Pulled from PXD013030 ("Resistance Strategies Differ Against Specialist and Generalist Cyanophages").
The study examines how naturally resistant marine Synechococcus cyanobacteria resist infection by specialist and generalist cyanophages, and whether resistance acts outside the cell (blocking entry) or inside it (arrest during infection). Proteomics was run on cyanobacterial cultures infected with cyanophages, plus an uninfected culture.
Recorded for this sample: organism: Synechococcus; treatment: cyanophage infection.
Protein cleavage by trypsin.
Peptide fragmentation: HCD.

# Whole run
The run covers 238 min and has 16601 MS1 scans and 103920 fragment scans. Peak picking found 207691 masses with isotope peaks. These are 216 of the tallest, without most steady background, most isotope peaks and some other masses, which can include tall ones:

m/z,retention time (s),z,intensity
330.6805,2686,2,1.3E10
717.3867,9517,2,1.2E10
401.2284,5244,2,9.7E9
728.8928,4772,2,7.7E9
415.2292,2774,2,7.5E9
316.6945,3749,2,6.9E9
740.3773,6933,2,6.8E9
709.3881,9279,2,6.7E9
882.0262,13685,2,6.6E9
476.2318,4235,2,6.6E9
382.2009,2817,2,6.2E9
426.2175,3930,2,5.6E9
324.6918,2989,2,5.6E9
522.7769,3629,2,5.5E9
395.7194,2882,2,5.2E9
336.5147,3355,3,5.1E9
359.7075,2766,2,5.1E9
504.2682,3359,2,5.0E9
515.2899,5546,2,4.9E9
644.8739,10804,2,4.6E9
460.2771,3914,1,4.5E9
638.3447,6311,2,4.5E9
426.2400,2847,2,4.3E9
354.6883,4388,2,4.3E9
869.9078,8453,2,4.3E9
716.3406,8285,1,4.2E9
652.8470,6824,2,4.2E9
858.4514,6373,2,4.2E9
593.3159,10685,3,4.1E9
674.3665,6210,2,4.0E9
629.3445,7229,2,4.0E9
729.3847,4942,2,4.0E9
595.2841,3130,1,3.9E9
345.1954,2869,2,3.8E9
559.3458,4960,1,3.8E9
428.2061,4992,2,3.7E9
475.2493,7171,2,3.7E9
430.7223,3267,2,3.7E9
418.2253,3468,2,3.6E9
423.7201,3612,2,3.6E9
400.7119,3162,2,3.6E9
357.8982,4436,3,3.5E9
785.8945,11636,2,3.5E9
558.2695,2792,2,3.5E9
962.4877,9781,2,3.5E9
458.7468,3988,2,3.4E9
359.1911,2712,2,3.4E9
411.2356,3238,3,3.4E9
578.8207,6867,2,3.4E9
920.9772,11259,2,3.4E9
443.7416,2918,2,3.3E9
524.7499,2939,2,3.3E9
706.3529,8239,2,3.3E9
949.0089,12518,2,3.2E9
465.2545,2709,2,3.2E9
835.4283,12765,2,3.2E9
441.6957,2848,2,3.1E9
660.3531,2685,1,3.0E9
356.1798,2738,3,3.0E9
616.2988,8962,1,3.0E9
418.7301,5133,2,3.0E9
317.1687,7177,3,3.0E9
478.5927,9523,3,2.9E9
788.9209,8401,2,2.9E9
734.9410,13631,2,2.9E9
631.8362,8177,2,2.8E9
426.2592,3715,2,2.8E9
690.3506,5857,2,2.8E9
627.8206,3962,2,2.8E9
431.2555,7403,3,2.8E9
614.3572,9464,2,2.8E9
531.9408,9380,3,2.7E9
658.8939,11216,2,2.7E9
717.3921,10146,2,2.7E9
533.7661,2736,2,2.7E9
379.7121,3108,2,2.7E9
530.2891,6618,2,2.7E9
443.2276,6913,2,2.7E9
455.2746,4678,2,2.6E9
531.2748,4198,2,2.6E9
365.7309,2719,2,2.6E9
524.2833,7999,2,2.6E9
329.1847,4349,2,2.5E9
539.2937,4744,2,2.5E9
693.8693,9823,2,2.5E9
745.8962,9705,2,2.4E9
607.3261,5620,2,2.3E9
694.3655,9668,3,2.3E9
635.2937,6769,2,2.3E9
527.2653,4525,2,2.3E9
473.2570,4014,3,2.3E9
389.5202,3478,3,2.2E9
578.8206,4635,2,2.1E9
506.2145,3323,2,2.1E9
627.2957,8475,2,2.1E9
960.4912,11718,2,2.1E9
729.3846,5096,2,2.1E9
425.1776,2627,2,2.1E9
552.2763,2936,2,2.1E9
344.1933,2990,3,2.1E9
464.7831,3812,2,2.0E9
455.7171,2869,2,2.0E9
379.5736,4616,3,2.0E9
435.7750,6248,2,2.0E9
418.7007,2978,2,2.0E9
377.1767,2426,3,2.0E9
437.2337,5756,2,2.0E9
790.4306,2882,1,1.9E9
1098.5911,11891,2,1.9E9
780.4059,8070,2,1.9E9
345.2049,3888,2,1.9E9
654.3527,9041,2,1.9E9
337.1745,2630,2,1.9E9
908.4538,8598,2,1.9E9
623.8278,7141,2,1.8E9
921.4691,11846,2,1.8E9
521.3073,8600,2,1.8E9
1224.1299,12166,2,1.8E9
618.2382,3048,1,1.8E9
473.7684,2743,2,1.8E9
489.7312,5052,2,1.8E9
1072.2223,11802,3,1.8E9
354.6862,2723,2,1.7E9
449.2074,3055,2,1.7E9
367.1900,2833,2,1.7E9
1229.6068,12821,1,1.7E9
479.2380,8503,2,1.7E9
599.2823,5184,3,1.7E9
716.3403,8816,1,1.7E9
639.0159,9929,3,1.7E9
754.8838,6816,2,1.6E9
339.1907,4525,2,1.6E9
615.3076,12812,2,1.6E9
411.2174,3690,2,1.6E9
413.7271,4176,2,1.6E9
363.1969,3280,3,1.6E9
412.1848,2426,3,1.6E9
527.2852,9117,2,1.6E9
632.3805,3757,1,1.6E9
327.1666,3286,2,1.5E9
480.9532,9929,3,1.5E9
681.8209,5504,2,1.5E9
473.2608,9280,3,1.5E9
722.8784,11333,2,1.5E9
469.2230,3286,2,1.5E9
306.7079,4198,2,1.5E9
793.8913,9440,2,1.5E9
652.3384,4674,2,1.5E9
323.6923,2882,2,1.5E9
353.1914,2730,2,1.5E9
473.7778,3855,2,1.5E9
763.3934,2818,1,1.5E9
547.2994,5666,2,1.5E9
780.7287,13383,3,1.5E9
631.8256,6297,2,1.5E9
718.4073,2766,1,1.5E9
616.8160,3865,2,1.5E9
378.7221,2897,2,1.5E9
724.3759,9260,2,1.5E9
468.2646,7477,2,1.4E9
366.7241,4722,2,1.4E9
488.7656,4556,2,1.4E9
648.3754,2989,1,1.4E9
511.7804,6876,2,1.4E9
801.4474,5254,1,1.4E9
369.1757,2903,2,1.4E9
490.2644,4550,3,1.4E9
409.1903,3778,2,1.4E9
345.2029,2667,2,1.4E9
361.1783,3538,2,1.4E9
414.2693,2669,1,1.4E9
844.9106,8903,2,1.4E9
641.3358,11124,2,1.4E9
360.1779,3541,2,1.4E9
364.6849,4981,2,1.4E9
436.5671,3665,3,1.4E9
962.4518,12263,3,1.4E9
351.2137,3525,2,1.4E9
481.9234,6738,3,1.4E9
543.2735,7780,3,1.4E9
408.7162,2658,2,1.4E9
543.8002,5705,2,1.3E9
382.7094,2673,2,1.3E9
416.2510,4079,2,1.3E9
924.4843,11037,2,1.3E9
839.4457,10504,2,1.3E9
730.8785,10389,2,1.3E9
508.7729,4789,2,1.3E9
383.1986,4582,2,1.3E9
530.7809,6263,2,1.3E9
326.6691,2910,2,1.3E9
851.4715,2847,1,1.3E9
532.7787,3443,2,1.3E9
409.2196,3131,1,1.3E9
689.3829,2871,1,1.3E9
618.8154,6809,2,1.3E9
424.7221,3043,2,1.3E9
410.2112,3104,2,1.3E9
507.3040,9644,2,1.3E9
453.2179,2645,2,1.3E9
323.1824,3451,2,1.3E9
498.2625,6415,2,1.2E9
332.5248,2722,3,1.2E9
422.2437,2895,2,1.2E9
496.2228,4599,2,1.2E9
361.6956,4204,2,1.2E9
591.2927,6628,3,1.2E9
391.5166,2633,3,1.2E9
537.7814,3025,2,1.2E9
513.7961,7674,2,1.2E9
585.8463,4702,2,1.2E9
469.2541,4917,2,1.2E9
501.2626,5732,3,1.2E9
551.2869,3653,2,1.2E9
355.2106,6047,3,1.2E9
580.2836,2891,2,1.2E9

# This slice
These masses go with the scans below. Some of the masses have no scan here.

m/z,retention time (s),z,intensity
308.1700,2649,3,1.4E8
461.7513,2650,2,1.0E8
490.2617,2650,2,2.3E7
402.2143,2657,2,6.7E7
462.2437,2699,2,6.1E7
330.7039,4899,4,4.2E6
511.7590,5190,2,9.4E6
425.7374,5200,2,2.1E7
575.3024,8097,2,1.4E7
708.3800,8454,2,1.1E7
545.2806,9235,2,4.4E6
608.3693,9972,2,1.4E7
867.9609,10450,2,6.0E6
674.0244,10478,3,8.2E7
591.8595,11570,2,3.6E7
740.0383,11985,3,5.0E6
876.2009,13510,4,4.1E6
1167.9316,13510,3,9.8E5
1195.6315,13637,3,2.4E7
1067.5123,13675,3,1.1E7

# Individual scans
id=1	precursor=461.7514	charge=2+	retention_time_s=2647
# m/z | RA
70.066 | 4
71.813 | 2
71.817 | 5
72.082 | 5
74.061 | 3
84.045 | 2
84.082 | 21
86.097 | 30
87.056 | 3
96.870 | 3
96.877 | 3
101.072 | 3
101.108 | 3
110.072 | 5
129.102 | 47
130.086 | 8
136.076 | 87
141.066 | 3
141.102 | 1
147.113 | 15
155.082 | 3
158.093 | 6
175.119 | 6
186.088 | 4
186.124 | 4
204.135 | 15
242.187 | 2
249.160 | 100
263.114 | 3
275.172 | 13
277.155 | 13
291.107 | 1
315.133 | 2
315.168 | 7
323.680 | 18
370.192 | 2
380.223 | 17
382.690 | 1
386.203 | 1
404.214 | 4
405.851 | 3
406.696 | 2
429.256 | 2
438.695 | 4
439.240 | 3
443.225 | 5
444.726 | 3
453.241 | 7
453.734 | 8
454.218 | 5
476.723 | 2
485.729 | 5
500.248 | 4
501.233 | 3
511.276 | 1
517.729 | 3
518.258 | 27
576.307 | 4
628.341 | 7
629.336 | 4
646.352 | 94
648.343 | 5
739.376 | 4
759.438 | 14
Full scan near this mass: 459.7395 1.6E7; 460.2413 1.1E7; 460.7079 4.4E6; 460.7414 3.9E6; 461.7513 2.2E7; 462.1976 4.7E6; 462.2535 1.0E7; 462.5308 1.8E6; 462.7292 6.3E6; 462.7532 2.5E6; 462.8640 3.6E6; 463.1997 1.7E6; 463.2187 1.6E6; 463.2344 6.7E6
Identified fragments: y1 +K at 147.113, y2 +G at 204.135, y3 +A at 275.172, y4 +E at 404.214, y5 +N at 518.258, y6 +K at 646.352, y6²⁺ at 323.680, y7 +I at 759.438, y7²⁺ at 380.223, b2 +YI at 277.155, y1-H2O at 129.102, y1-NH3 at 130.086, y2-H2O at 186.124, y4-H2O at 386.203, y5-H2O at 500.248, y5-NH3 at 501.233, y6-H2O at 628.341, y6-NH3²⁺ at 315.168, a2 at 249.160, precursor-NH3²⁺ at 453.241, internal-IK at 242.187, internal-NEA at 315.133, internal-KNEA at 443.225, Imm-E-H2O at 84.045, Imm-K-NH3 at 84.082, Imm-L/I at 86.097, Imm-N at 87.056, Imm-K at 101.108, Imm-Y at 136.076
Proposed sequence: YIKNEAGK
Confidence in the match: probable, 90%

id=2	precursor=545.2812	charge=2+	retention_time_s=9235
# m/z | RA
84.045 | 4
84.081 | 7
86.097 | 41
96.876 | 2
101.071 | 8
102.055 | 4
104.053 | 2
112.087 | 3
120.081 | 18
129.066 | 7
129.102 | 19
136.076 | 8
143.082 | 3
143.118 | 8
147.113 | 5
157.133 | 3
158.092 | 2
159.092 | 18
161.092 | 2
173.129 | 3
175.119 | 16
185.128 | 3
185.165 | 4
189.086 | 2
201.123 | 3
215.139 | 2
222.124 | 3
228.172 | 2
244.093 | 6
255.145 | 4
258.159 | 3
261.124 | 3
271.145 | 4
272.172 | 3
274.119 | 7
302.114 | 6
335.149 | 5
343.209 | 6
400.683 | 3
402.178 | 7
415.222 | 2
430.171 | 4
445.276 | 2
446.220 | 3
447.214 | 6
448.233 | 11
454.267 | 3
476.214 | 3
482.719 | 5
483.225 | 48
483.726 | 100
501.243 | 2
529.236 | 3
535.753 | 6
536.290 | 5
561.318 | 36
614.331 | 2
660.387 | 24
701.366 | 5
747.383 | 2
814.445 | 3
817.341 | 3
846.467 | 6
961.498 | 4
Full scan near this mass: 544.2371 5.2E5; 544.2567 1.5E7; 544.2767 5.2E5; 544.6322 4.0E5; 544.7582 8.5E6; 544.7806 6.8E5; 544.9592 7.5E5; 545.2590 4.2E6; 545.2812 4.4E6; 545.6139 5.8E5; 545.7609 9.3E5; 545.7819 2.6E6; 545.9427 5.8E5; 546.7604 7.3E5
Identified fragments: y1 +R at 175.119, y2 +C(cam) at 335.149, y3 +I at 448.233, y4 +L at 561.318, y5 +V at 660.387, y6 +W at 846.467, y7 +D at 961.498, b2 +GA at 129.066, b3 +D at 244.093, b4 +W at 430.171, b5 +V at 529.236, y1-NH3 at 158.092, y6-NH3²⁺ at 415.222, a2 at 101.071, a4 at 402.178, a5 at 501.243, Imm-L/I at 86.097, Imm-R-NH3 at 112.087, Imm-W at 159.092
Proposed sequence: GADWVLIC(cam)R
Confidence in the match: confident, 99%

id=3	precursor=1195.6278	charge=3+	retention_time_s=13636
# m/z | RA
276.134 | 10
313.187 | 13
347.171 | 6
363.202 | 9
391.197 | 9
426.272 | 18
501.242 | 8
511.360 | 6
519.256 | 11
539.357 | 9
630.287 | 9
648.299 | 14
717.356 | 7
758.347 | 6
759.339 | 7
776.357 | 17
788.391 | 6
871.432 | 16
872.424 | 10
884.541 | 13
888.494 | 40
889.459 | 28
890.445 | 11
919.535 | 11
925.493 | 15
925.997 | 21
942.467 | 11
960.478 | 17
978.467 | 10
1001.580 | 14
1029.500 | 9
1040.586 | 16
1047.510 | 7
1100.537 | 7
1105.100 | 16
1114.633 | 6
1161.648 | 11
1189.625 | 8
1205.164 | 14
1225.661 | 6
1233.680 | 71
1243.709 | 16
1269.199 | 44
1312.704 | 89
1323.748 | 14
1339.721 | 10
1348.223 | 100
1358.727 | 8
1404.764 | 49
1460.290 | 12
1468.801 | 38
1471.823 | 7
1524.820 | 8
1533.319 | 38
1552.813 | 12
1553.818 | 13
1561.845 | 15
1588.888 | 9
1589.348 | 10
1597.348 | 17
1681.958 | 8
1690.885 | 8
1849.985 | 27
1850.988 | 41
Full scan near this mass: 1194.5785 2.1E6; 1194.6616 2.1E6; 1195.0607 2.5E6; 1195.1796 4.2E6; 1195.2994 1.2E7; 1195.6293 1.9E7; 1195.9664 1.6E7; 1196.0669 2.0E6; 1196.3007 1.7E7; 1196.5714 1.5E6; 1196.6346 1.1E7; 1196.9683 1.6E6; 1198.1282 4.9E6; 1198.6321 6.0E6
Identified fragments: y8 at 888.494, y9 +L at 1001.580, y11 +EI at 1243.709, y12 +D at 1358.727, y13 +L at 1471.823, y15 +PI at 1681.958, y16²⁺ +R at 919.535, y18²⁺ +NQ at 1040.586, y19²⁺ +E at 1105.100, y20²⁺ +L at 1161.648, y21²⁺ +S at 1205.164, y22²⁺ +G at 1233.680, y23²⁺ +A at 1269.199, y24²⁺ +S at 1312.704, y25²⁺ +A at 1348.223, y26²⁺ +L at 1404.764, y27²⁺ +Q at 1468.801, y28²⁺ +E at 1533.319, y29²⁺ +Q at 1597.348, b4 at 391.197, b5 +Q at 519.256, b6 +E at 648.299, b7 +Q at 776.357, b9 +LA at 960.478, b10 +S at 1047.510, y25-NH3²⁺ at 1339.721, y27-NH3²⁺ at 1460.290, y28-NH3²⁺ at 1524.820, b5-H2O at 501.242, b6-H2O at 630.287, b7-H2O at 758.347, b7-NH3 at 759.339, b8-H2O at 871.432, b8-NH3 at 872.424, b9-H2O at 942.467, b10-H2O at 1029.500, b11-H2O at 1100.537, a4 at 363.202, precursor-NH3³⁺ at 1189.625, internal-FQ at 276.134, internal-QLA at 313.187, internal-AFQ at 347.171
Proposed sequence: TAAFQEQLASAGSLENQRPILDEILPEAFAVVR isolated at M+1
Confidence in the match: confident, 99%

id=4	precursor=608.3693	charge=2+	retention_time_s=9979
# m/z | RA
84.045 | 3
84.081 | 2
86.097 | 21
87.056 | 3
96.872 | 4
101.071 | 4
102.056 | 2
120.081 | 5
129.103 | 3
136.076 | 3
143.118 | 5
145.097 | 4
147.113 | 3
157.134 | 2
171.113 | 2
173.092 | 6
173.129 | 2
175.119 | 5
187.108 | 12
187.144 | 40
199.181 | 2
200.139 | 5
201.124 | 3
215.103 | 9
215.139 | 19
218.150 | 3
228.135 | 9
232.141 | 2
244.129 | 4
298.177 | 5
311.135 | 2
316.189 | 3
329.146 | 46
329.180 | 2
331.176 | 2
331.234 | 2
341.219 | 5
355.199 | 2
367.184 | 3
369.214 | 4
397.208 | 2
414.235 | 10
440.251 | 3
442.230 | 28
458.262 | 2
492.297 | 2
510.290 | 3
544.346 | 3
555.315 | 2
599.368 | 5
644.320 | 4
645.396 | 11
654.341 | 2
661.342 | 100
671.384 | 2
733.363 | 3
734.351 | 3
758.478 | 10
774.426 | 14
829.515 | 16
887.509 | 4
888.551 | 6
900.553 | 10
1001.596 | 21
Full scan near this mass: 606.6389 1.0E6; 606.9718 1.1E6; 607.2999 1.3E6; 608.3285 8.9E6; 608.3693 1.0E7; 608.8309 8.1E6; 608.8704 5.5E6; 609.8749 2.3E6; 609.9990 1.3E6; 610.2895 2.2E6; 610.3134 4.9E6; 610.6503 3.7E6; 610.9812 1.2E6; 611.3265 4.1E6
Identified fragments: y1 +K at 147.113, y2 +A at 218.150, y3 +L at 331.234, y5 +NV at 544.346, y6 +T at 645.396, y7 +I at 758.478, y8 +A at 829.515, y9 +A at 900.553, y10 +T at 1001.596, b2 +TL at 215.139, b3 +T at 316.189, b5 +AA at 458.262, y1-H2O at 129.103, y2-H2O at 200.139, y2-NH3 at 201.124, y10-H2O²⁺ at 492.297, b3-H2O at 298.177, b4-H2O at 369.214, b5-H2O at 440.251, a2 at 187.144, precursor-H2O²⁺ at 599.368, internal-TAA at 244.129, internal-ITN at 329.180, Imm-K-NH3 at 84.081, Imm-L/I at 86.097, Imm-N at 87.056
Proposed sequence: TLTAAITNVLAK
Confidence in the match: confident, 99%

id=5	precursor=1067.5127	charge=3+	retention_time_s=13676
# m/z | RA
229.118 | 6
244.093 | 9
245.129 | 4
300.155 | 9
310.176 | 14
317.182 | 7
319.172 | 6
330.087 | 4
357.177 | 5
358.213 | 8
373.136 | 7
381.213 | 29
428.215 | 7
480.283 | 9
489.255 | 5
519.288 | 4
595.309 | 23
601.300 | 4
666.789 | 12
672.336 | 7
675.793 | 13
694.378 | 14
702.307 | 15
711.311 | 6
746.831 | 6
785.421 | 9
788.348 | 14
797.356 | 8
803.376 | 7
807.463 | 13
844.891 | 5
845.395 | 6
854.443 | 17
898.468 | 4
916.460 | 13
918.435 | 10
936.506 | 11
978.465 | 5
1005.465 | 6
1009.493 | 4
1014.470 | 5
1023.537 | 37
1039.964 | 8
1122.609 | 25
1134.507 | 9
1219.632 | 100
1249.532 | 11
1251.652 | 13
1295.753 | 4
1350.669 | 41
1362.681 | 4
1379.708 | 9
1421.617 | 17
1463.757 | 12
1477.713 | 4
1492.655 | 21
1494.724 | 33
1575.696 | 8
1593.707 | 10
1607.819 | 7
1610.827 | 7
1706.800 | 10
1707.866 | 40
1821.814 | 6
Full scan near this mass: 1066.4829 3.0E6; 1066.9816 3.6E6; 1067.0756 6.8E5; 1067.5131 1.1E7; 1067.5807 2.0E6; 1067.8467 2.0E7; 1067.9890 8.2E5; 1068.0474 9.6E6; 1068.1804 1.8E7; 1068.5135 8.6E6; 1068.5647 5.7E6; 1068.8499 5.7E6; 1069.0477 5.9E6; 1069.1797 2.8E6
Identified fragments: y2 +YK at 310.176, y3 +A at 381.213, y4 +V at 480.283, y5 +D at 595.309, y6 +V at 694.378, y7 +L at 807.463, y8 +E at 936.506, y9 +S at 1023.537, y10 +V at 1122.609, y11 +E at 1251.652, y12 +Q at 1379.708, y13 +D at 1494.724, y14 +I at 1607.819, b2 +DI at 229.118, b3 +A at 300.155, b8 at 918.435, b9 +S at 1005.465, b10 +E at 1134.507, b11 +D at 1249.532, b12²⁺ +T at 675.793, b13 +A at 1421.617, b13²⁺ at 711.311, b14 +A at 1492.655, b14²⁺ at 746.831, b15 +T at 1593.707, b15²⁺ at 797.356, b16 +I at 1706.800, b17 +D at 1821.814, b19²⁺ +QE at 1039.964, y12-NH3 at 1362.681, y13-NH3 at 1477.713, b12-H2O²⁺ at 666.789, b13-H2O²⁺ at 702.307, b15-H2O at 1575.696, b15-H2O²⁺ at 788.348, b16-H2O²⁺ at 844.891, internal-DQ at 244.093, internal-IDQ at 357.177, internal-DQE at 373.136, b16-H2O²⁺ isotope at 845.395
Proposed sequence: DIAAERDFSEDTAATIDQEVSELVDVAYK
Confidence in the match: confident, 99%

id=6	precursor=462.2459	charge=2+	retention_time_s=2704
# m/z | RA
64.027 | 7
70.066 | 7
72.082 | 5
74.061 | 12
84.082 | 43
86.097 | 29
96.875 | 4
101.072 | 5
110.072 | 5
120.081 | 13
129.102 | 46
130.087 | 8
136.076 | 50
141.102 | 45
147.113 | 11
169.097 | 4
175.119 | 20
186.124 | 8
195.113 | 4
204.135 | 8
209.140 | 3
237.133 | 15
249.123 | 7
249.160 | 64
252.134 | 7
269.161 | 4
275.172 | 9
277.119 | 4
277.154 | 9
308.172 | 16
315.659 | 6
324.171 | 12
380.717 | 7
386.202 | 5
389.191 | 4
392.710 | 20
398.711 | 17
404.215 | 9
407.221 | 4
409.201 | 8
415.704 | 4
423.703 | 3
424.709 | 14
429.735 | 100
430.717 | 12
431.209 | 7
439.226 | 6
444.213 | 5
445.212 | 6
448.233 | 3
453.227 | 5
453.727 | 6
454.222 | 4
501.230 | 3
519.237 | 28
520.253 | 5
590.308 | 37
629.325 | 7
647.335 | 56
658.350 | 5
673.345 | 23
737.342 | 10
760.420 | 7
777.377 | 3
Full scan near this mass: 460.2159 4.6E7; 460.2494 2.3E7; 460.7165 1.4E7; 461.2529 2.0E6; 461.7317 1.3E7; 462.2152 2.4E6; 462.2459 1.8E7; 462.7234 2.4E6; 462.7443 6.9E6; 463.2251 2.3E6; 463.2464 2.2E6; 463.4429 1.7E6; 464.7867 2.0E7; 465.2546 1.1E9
Compared with scan 1, the neutral mass is about 0.99 Da heavier. Shared peaks include scan 1's b2, y1, y2, y3 and y4. Moved by the same mass, divided by the ion's charge: scan 1's y5 to 519.237, y6 to 647.335, y6²⁺ to 324.171, y7 to 760.420, y7²⁺ to 380.717.
Identified fragments: y1 +K at 147.113, y2 +G at 204.135, y3 +A at 275.172, y4 +E at 404.215, y5 +N(deam) at 519.237, y6 +K at 647.335, y6²⁺ at 324.171, y7 +I at 760.420, y7²⁺ at 380.717, b2 +YI at 277.154, b7 at 777.377, b7²⁺ at 389.191, y1-H2O at 129.102, y1-NH3 at 130.087, y2-H2O at 186.124, y4-H2O at 386.202, y5-H2O at 501.230, y6-H2O at 629.325, y6-NH3²⁺ at 315.659, a2 at 249.160, precursor-NH3²⁺ at 453.727, Imm-K-NH3 at 84.082, Imm-L/I at 86.097, Imm-Y at 136.076
Proposed sequence: YIKN(deam)EAGK
Confidence in the match: confident, 99%

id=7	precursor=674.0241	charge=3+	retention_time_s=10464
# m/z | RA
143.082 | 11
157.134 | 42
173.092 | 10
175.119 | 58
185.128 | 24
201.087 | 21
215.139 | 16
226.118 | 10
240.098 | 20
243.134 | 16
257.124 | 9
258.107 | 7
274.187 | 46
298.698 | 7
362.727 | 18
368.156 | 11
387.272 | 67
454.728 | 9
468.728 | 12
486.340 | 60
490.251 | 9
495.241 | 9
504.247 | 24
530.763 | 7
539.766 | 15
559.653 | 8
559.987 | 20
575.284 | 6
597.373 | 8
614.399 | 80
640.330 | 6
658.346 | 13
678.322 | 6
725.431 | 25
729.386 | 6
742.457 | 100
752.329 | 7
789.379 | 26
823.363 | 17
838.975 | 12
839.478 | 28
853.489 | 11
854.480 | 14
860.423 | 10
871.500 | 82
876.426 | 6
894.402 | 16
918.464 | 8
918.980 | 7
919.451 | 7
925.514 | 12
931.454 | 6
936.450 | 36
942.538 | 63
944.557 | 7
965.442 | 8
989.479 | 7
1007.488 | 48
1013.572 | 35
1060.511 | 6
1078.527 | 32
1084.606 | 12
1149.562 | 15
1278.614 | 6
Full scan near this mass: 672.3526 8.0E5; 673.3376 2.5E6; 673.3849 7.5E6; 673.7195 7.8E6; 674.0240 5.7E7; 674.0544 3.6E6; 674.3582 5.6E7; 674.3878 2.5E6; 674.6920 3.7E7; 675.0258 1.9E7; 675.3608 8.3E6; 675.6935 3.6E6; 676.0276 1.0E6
Identified fragments: y1 +R at 175.119, y2 +V at 274.187, y3 +L at 387.272, y4 +V at 486.340, y5 +Q at 614.399, y6 +Q at 742.457, y7 +E at 871.500, y8 +A at 942.538, y9 +A at 1013.572, y10 +A at 1084.606, y16²⁺ at 918.464, b2 +AL at 185.128, b6 at 658.346, b7 +M at 789.379, b8 +F at 936.450, b8²⁺ at 468.728, b9 +A at 1007.488, b9²⁺ at 504.247, b10 +A at 1078.527, b10²⁺ at 539.766, b11 +A at 1149.562, b11²⁺ at 575.284, b12 +E at 1278.614, y5-NH3 at 597.373, y6-NH3 at 725.431, y7-H2O at 853.489, y7-NH3 at 854.480, y8-NH3 at 925.514, b6-H2O at 640.330, b9-H2O at 989.479, b9-H2O²⁺ at 495.241, b10-H2O at 1060.511, b10-H2O²⁺ at 530.763, a2 at 157.134, internal-AA at 143.082, internal-AE-CO at 173.092, internal-AE at 201.087, internal-LT at 215.139, internal-EQ-H2O at 240.098, internal-QQ at 257.124, internal-EQ at 258.107
Proposed sequence: ALTDKEMFAAAEQQVLVR
Confidence in the match: confident, 99%

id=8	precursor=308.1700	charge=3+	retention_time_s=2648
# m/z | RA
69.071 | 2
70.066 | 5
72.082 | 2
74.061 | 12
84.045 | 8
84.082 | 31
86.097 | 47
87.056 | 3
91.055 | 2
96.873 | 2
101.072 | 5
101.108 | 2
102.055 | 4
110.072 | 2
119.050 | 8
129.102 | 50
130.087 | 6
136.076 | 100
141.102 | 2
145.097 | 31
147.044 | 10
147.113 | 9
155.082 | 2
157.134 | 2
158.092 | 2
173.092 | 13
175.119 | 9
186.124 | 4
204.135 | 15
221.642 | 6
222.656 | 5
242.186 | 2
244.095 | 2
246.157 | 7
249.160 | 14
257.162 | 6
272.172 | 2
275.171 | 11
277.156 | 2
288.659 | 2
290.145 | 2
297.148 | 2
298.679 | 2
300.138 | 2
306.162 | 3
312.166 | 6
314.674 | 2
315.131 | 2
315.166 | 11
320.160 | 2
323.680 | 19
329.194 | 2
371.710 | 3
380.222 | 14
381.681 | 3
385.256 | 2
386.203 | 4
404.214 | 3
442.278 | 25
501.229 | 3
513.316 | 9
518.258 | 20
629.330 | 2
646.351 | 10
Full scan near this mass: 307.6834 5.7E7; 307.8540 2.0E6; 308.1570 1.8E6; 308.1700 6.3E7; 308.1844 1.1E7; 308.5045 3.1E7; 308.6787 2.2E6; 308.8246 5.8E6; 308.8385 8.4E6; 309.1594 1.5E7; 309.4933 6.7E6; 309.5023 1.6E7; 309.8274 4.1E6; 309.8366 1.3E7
The same neutral mass as scan 1, at another charge and at about the same time. The peaks in common include that scan's y1, y2, y3, y4, y5, y6, y6²⁺ and y7²⁺.
Identified fragments: y1 +K at 147.113, y1²⁺ at 74.061, y2 +G at 204.135, y3 +A at 275.171, y4 +E at 404.214, y5 +N at 518.258, y6 +K at 646.351, y6²⁺ at 323.680, y7²⁺ +I at 380.222, b2 +YI at 277.156, y1-H2O at 129.102, y1-NH3 at 130.087, y2-H2O at 186.124, y3-H2O at 257.162, y4-H2O at 386.203, y5-NH3 at 501.229, y6-NH3 at 629.330, y6-H2O²⁺ at 314.674, y6-NH3²⁺ at 315.166, y7-NH3²⁺ at 371.710, a2 at 249.160, internal-IK at 242.186, internal-NE at 244.095, internal-NEA at 315.131, Imm-E-H2O at 84.045, Imm-K-NH3 at 84.082, Imm-L/I at 86.097, Imm-N at 87.056, Imm-K at 101.108, Imm-E at 102.055, Imm-Y at 136.076
Proposed sequence: YIKNEAGK
Confidence in the match: probable, 90%

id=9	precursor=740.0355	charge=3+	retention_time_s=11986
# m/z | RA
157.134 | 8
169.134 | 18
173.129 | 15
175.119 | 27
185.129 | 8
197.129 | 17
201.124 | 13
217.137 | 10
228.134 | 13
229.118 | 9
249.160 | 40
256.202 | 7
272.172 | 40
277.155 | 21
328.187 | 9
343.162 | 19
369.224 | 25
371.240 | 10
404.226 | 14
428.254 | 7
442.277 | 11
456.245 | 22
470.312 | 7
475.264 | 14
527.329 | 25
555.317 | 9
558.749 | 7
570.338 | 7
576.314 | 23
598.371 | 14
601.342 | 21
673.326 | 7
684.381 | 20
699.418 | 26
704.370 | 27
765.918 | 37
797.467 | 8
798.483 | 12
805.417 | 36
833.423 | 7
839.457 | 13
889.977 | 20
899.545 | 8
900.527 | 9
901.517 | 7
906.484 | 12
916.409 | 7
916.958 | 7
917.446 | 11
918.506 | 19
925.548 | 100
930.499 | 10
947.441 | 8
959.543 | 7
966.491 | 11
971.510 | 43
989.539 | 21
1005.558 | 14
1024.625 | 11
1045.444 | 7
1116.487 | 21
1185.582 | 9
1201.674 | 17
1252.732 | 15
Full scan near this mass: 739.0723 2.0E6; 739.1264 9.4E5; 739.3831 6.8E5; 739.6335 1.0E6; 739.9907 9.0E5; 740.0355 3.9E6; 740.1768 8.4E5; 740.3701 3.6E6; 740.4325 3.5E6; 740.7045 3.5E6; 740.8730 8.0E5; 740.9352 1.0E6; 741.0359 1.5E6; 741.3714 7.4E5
Identified fragments: y1 +R at 175.119, y3 +TQ at 404.226, y4 +A at 475.264, y5 +T at 576.314, y6 +Q at 704.370, y7 +T at 805.417, y8 +L at 918.506, y9 +A at 989.539, y14²⁺ at 765.918, b8 at 916.409, b9 +E at 1045.444, b10 +A at 1116.487, a2 at 217.137
Proposed sequence: LMEQGELDEAIALTQTATQR
Confidence in the match: probable, 90%

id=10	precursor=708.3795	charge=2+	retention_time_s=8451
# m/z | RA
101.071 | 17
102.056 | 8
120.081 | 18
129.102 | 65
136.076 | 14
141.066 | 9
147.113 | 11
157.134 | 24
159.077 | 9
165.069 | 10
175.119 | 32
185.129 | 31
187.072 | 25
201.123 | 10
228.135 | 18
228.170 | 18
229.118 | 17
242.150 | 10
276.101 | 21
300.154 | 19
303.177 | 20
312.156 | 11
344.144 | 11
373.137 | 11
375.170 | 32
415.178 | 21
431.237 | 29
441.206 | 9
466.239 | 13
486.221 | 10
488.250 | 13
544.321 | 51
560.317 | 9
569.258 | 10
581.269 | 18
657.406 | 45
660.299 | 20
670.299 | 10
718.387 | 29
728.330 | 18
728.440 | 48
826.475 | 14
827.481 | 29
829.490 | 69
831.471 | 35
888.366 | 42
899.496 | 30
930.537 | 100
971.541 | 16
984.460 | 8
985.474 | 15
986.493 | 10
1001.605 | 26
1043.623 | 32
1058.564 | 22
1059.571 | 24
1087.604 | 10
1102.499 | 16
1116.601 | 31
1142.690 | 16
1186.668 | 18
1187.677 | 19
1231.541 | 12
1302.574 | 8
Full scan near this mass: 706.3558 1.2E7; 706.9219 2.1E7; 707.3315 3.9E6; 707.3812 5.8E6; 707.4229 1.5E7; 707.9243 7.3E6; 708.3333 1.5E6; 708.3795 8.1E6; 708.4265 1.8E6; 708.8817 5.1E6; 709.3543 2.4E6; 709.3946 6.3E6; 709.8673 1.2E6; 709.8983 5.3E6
Identified fragments: y1 +R at 175.119, y2 +Q at 303.177, y3 +Q at 431.237, y4 +L at 544.321, y5 +I at 657.406, y6 +A at 728.440, y7 +T at 829.490, y8 +T at 930.537, y10 +DA at 1116.601, b2 +AD at 187.072, b3 +L at 300.154, b4 +D at 415.178, b5 +A at 486.221, b6-H2O at 569.258, b7-H2O at 670.299, a2 at 159.077, internal-DLD at 344.144, Imm-Q at 101.071
Proposed sequence: ADLDATTAILQQR
Confidence in the match: confident, 99%

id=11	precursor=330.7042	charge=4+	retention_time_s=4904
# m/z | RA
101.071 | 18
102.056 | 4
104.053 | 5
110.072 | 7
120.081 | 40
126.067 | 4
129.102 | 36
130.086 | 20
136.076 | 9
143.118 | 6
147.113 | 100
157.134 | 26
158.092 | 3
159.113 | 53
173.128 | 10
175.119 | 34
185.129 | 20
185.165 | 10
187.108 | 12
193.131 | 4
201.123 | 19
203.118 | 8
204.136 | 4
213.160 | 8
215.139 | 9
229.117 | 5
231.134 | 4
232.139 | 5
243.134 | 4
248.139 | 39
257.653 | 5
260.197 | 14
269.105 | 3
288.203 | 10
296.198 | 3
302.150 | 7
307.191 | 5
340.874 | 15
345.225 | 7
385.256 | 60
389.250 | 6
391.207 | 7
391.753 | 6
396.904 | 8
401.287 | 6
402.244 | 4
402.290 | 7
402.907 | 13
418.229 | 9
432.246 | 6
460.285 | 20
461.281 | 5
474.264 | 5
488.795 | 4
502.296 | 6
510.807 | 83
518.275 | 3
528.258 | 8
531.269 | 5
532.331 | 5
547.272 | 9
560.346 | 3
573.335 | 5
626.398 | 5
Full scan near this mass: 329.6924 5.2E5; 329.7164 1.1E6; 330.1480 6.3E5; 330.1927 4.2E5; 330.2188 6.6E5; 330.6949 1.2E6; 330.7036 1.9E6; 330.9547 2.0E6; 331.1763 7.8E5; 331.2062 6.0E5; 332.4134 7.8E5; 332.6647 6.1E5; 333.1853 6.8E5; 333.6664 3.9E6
Identified fragments: y1 +R at 175.119, y2 +L at 288.203, y3 +L at 401.287, y5 +PQ at 626.398, y6²⁺ +R at 391.753, y7²⁺ +H at 460.285, y7³⁺ at 307.191, y8²⁺ +T at 510.807, y8³⁺ at 340.874, y9²⁺ +V at 560.346, y10³⁺ +S at 402.907, b2 +LS at 201.123, b6³⁺ at 232.139, y1-NH3 at 158.092, y8-NH3²⁺ at 502.296, a2 at 173.128, Imm-Q at 101.071, Imm-H at 110.072
Proposed sequence: LSVTHRPQLLR
Confidence in the match: confident, 99%

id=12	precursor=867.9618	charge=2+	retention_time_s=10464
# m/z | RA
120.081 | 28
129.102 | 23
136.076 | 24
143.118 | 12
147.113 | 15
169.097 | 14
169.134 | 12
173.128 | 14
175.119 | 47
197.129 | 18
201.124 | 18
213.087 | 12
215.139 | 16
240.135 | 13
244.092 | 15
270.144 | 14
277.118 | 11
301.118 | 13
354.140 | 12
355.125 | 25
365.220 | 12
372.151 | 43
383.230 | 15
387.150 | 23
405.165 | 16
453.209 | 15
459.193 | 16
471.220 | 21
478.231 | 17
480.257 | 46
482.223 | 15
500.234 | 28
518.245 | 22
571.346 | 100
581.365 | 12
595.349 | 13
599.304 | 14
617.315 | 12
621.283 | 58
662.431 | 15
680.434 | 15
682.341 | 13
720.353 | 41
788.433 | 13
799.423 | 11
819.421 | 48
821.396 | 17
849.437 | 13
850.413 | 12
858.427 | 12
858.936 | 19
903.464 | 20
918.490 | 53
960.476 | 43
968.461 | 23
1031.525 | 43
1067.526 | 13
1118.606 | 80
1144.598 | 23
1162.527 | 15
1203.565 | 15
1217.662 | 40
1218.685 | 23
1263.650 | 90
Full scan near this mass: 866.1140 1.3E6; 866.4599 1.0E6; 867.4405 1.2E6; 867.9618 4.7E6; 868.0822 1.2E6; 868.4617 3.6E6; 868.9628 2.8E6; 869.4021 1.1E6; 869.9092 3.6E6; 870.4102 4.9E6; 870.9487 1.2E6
Identified fragments: y1 +K at 147.113, y6 at 621.283, y7 +V at 720.353, y8 +V at 819.421, y9 +V at 918.490, y11 +SL at 1118.606, b4 at 405.165, b5 +L at 518.245, b6 +V at 617.315, y1-H2O at 129.102, b4-H2O at 387.150, b5-H2O at 500.234, b6-H2O at 599.304, b8-H2O at 799.423
Proposed sequence: SSETLVSLVVVGQDSSK
Confidence in the match: confident, 99%

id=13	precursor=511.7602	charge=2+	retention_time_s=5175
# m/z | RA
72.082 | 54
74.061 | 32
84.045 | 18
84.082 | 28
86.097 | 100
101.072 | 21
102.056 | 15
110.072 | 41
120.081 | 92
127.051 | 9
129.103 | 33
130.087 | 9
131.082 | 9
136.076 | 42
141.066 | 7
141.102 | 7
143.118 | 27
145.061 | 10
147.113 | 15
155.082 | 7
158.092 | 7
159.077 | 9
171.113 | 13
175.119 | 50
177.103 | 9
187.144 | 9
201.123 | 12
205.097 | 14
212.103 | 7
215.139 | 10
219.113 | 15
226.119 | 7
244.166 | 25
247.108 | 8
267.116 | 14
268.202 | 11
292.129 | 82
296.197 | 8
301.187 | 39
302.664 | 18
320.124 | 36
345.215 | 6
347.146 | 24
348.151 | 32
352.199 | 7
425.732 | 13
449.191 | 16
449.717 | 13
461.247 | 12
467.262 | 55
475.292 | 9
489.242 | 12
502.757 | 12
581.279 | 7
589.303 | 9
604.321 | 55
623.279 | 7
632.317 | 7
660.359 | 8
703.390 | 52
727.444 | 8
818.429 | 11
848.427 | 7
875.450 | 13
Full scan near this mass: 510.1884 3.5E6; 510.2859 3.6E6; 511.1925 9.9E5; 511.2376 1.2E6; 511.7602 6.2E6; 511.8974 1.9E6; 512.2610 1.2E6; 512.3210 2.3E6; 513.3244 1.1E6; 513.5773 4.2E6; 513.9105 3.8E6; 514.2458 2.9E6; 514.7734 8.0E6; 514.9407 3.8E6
Identified fragments: y1 +K at 147.113, y2 +P at 244.166, y6 at 660.359, y8 +SA at 818.429, y9 +G at 875.450, b2 +FG at 205.097, b3 +S at 292.129, y1-H2O at 129.103, y1-NH3 at 130.087, a2 at 177.103, precursor-H2O²⁺ at 502.757, Imm-T at 74.061, Imm-K-NH3 at 84.082, Imm-L/I at 86.097, Imm-F at 120.081
Proposed sequence: FGSADITSPK
Confidence in the match: confident, 99%

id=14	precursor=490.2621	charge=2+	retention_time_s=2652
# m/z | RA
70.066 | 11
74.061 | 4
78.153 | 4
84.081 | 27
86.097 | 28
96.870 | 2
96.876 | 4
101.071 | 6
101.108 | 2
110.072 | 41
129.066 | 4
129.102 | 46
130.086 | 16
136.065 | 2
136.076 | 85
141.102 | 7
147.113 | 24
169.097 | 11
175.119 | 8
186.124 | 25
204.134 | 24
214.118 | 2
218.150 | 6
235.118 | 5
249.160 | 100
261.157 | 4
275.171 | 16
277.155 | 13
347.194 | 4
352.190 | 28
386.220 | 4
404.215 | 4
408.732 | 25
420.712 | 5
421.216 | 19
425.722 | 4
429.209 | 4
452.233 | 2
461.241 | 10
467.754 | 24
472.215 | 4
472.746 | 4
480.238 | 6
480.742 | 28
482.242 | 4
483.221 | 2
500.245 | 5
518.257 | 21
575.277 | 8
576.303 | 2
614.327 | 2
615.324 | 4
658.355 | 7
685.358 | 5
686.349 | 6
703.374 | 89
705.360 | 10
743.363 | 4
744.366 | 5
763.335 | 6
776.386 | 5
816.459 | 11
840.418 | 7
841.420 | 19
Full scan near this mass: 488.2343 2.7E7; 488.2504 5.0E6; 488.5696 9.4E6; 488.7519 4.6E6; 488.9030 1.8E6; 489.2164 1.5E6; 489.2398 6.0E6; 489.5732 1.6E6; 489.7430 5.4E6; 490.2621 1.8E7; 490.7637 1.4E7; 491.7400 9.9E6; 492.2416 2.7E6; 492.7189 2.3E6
Relative to scan 1, the neutral mass is about 57.02 Da heavier. Recurring here: that scan's b2, y1, y2, y3, y4 and y5. Moved by the same mass, divided by the ion's charge: scan 1's y6 to 703.374, y6²⁺ to 352.190, y7 to 816.459, y7²⁺ to 408.732.
Identified fragments: y1 +K at 147.113, y2 +G at 204.134, y3 +A at 275.171, y4 +E at 404.215, y5 +N at 518.257, y6 +K(cam) at 703.374, y6²⁺ at 352.190, y7 +I at 816.459, y7²⁺ at 408.732, b2 +YI at 277.155, b5 +K(cam)NE at 705.360, y1-H2O at 129.102, y1-NH3 at 130.086, y2-H2O at 186.124, y5-H2O at 500.245, y6-H2O at 685.358, y6-NH3 at 686.349, a2 at 249.160, internal-AG-CO at 101.071, internal-AG at 129.066, internal-K(cam)NE at 429.209, Imm-K-NH3 at 84.081, Imm-L/I at 86.097, Imm-K at 101.108, Imm-Y at 136.076
Proposed sequence: YIK(cam)NEAGK
Confidence in the match: likely, 75%

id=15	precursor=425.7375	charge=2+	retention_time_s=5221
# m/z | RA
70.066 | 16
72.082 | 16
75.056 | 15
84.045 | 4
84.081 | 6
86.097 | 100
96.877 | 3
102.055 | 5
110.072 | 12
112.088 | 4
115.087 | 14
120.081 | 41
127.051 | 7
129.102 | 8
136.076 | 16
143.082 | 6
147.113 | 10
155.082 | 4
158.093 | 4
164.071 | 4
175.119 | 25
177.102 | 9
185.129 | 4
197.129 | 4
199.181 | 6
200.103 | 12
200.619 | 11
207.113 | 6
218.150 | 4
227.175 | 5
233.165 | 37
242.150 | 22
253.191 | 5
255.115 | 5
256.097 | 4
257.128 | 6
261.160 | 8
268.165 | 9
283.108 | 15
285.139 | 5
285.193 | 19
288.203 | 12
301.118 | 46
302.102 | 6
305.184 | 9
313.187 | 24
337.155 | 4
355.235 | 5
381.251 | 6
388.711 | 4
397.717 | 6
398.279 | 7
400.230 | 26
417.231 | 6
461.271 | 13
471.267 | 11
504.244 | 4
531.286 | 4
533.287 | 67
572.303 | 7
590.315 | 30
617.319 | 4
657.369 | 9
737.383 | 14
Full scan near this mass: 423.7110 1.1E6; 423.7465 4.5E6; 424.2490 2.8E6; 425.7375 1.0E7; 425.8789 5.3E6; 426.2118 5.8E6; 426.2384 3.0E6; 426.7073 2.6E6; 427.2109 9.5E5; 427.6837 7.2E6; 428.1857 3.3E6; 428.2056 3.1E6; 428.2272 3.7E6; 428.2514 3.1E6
Identified fragments: y1 +K at 147.113, y2 +A at 218.150, y3 +S at 305.184, y5 +GV at 461.271, y6 +E at 590.315, y7 +F at 737.383, b2 +LF at 261.160, y1-H2O at 129.102, y6-H2O at 572.303, a2 at 233.165, Imm-V at 72.082, Imm-E-H2O at 84.045, Imm-K-NH3 at 84.081, Imm-L/I at 86.097, Imm-E at 102.055, Imm-F at 120.081
Proposed sequence: LFEGVSAK
Confidence in the match: confident, 99%

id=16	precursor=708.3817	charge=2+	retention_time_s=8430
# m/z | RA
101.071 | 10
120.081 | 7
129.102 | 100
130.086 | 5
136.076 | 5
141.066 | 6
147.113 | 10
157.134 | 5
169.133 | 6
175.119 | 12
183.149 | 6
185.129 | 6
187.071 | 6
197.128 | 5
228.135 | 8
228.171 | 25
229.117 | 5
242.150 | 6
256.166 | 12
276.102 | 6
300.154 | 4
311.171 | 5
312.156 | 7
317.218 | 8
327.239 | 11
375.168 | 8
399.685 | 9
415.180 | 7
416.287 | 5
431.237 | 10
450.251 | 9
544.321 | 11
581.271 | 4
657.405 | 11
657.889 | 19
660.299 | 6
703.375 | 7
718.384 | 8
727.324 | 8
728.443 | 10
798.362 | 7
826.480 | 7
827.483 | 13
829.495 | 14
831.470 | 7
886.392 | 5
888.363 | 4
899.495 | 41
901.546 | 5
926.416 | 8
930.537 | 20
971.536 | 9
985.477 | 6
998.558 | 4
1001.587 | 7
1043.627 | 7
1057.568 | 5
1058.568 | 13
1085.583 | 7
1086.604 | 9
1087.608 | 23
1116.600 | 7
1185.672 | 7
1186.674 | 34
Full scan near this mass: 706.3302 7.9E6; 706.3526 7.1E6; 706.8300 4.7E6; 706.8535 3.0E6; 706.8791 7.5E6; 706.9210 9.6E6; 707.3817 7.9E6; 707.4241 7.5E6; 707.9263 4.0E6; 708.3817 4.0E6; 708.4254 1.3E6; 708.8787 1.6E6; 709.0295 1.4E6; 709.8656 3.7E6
Same precursor as scan 10 and at about the same time. Shared peaks include scan 10's y1, y3, y4, y5, y6, y7, y8 and y10.
Identified fragments: y1 +R at 175.119, y3 +QQ at 431.237, y4 +L at 544.321, y5 +I at 657.405, y6 +A at 728.443, y7 +T at 829.495, y8 +T at 930.537, y10 +DA at 1116.600, b2 +AD at 187.071, b3 +L at 300.154, b4 +D at 415.180, Imm-Q at 101.071
Proposed sequence: ADLDATTAILQQR
Confidence in the match: confident, 99%
Another precursor seems to contribute: VKVGEEIEIVGIK, charge 2, m/z 706.92; its peaks: y1 at 147.113, b2 at 228.171, y3 at 317.218, b3 at 327.239, y4 at 416.287, y10 at 1086.604, y11 at 1185.672

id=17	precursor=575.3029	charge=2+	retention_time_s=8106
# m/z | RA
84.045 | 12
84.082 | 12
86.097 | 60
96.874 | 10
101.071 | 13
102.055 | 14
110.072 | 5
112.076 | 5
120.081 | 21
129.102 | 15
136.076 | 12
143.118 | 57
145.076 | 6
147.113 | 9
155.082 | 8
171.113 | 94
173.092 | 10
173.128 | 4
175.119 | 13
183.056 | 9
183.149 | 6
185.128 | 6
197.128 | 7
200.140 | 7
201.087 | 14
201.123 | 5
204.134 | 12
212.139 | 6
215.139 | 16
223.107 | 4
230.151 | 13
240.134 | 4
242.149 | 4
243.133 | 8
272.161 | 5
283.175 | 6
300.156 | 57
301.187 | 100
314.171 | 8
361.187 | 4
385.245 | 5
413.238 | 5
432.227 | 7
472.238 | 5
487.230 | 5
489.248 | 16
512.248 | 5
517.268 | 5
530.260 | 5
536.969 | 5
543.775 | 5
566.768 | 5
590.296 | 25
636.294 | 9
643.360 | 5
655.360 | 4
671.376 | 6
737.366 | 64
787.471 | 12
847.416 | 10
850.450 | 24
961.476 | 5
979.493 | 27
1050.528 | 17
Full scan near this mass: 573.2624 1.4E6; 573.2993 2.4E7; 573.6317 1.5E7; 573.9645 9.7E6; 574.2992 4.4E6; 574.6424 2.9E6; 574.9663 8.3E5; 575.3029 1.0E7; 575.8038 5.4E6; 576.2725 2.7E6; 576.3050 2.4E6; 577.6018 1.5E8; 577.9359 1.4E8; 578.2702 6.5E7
Identified fragments: y1 +K at 147.113, y2 +G at 204.134, y3 +P at 301.187, y4 +M at 432.227, y5 +G at 489.248, y6 +T at 590.296, y7 +F at 737.366, y8 +I at 850.450, y9 +E at 979.493, y10 +A at 1050.528, b2 +VA at 171.113, b3 +E at 300.156, b4 +I at 413.238, y1-H2O at 129.102, y3-H2O at 283.175, y9-H2O at 961.476, a2 at 143.118, a3 at 272.161, a4 at 385.245, internal-PG at 155.082, internal-AE-CO at 173.092, internal-AE at 201.087, internal-EI-CO at 215.139, internal-EI at 243.133, internal-AEI at 314.171, Imm-E-H2O at 84.045, Imm-K-NH3 at 84.082, Imm-L/I at 86.097, Imm-E at 102.055, Imm-F at 120.081
Proposed sequence: VAEIFTGMPGK
Confidence in the match: confident, 99%

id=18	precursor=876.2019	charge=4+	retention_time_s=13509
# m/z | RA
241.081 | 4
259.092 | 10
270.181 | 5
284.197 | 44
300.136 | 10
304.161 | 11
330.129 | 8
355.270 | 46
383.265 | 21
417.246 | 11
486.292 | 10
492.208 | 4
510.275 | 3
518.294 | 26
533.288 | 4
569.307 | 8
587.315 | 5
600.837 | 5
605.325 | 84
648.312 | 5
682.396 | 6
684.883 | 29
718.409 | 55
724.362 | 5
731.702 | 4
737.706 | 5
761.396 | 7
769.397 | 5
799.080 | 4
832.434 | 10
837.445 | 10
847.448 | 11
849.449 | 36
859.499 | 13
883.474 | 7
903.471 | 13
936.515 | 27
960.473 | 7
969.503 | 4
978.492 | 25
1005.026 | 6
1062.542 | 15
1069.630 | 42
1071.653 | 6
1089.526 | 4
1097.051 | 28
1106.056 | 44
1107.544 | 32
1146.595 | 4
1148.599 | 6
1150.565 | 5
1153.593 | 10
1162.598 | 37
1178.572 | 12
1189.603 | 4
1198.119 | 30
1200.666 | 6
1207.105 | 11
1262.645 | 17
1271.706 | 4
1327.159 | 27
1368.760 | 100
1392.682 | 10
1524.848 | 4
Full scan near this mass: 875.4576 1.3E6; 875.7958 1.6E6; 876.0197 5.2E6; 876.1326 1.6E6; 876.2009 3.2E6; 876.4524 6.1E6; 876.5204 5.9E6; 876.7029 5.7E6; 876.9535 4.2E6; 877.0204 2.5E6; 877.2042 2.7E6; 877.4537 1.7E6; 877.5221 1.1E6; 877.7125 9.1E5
Identified fragments: y2 +ER at 304.161, y3 +L at 417.246, y4 +T at 518.294, y5 +S at 605.325, y6 +L at 718.409, y7 +M at 849.449, y8 +E at 978.492, y9 +E at 1107.544, y10 +A at 1178.572, b7 at 724.362, b8 +I at 837.445, b9 +V at 936.515, b15²⁺ at 769.397, b16²⁺ +R at 847.448, b18²⁺ +PF at 969.503, b19²⁺ +A at 1005.026, b20²⁺ +D at 1062.542, b21²⁺ +S at 1106.056, b21³⁺ at 737.706, b22²⁺ +L at 1162.598, b23²⁺ +A at 1198.119, b23³⁺ at 799.080, b24²⁺ +E at 1262.645, b25²⁺ +E at 1327.159, b26²⁺ +M at 1392.682, y8-H2O at 960.473, y9-H2O at 1089.526, b21-H2O²⁺ at 1097.051, b22-H2O²⁺ at 1153.593, b23-NH3²⁺ at 1189.603, internal-EE-H2O at 241.081, internal-EE at 259.092, internal-AEE at 330.129
Proposed sequence: TVATVDHIVPTTSQSRPFADSLAEEMLSTLER
Confidence in the match: probable, 90%

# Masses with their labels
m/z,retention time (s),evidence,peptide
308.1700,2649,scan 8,YIKNEAGK
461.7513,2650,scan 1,YIKNEAGK
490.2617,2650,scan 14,YIK(cam)NEAGK (uncertain)
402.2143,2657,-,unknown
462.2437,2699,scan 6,YIKN(deam)EAGK
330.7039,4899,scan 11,LSVTHRPQLLR
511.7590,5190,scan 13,FGSADITSPK
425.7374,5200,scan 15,LFEGVSAK
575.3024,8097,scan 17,VAEIFTGMPGK
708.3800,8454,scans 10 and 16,ADLDATTAILQQR
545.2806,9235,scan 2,GADWVLIC(cam)R
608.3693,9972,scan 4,TLTAAITNVLAK
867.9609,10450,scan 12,SSETLVSLVVVGQDSSK
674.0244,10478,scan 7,ALTDKEMFAAAEQQVLVR
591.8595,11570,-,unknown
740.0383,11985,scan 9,LMEQGELDEAIALTQTATQR
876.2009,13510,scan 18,TVATVDHIVPTTSQSRPFADSLAEEMLSTLER
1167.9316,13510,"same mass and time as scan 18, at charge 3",TVATVDHIVPTTSQSRPFADSLAEEMLSTLER
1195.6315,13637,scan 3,TAAFQEQLASAGSLENQRPILDEILPEAFAVVR isolated at M+1
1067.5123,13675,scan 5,DIAAERDFSEDTAATIDQEVSELVDVAYK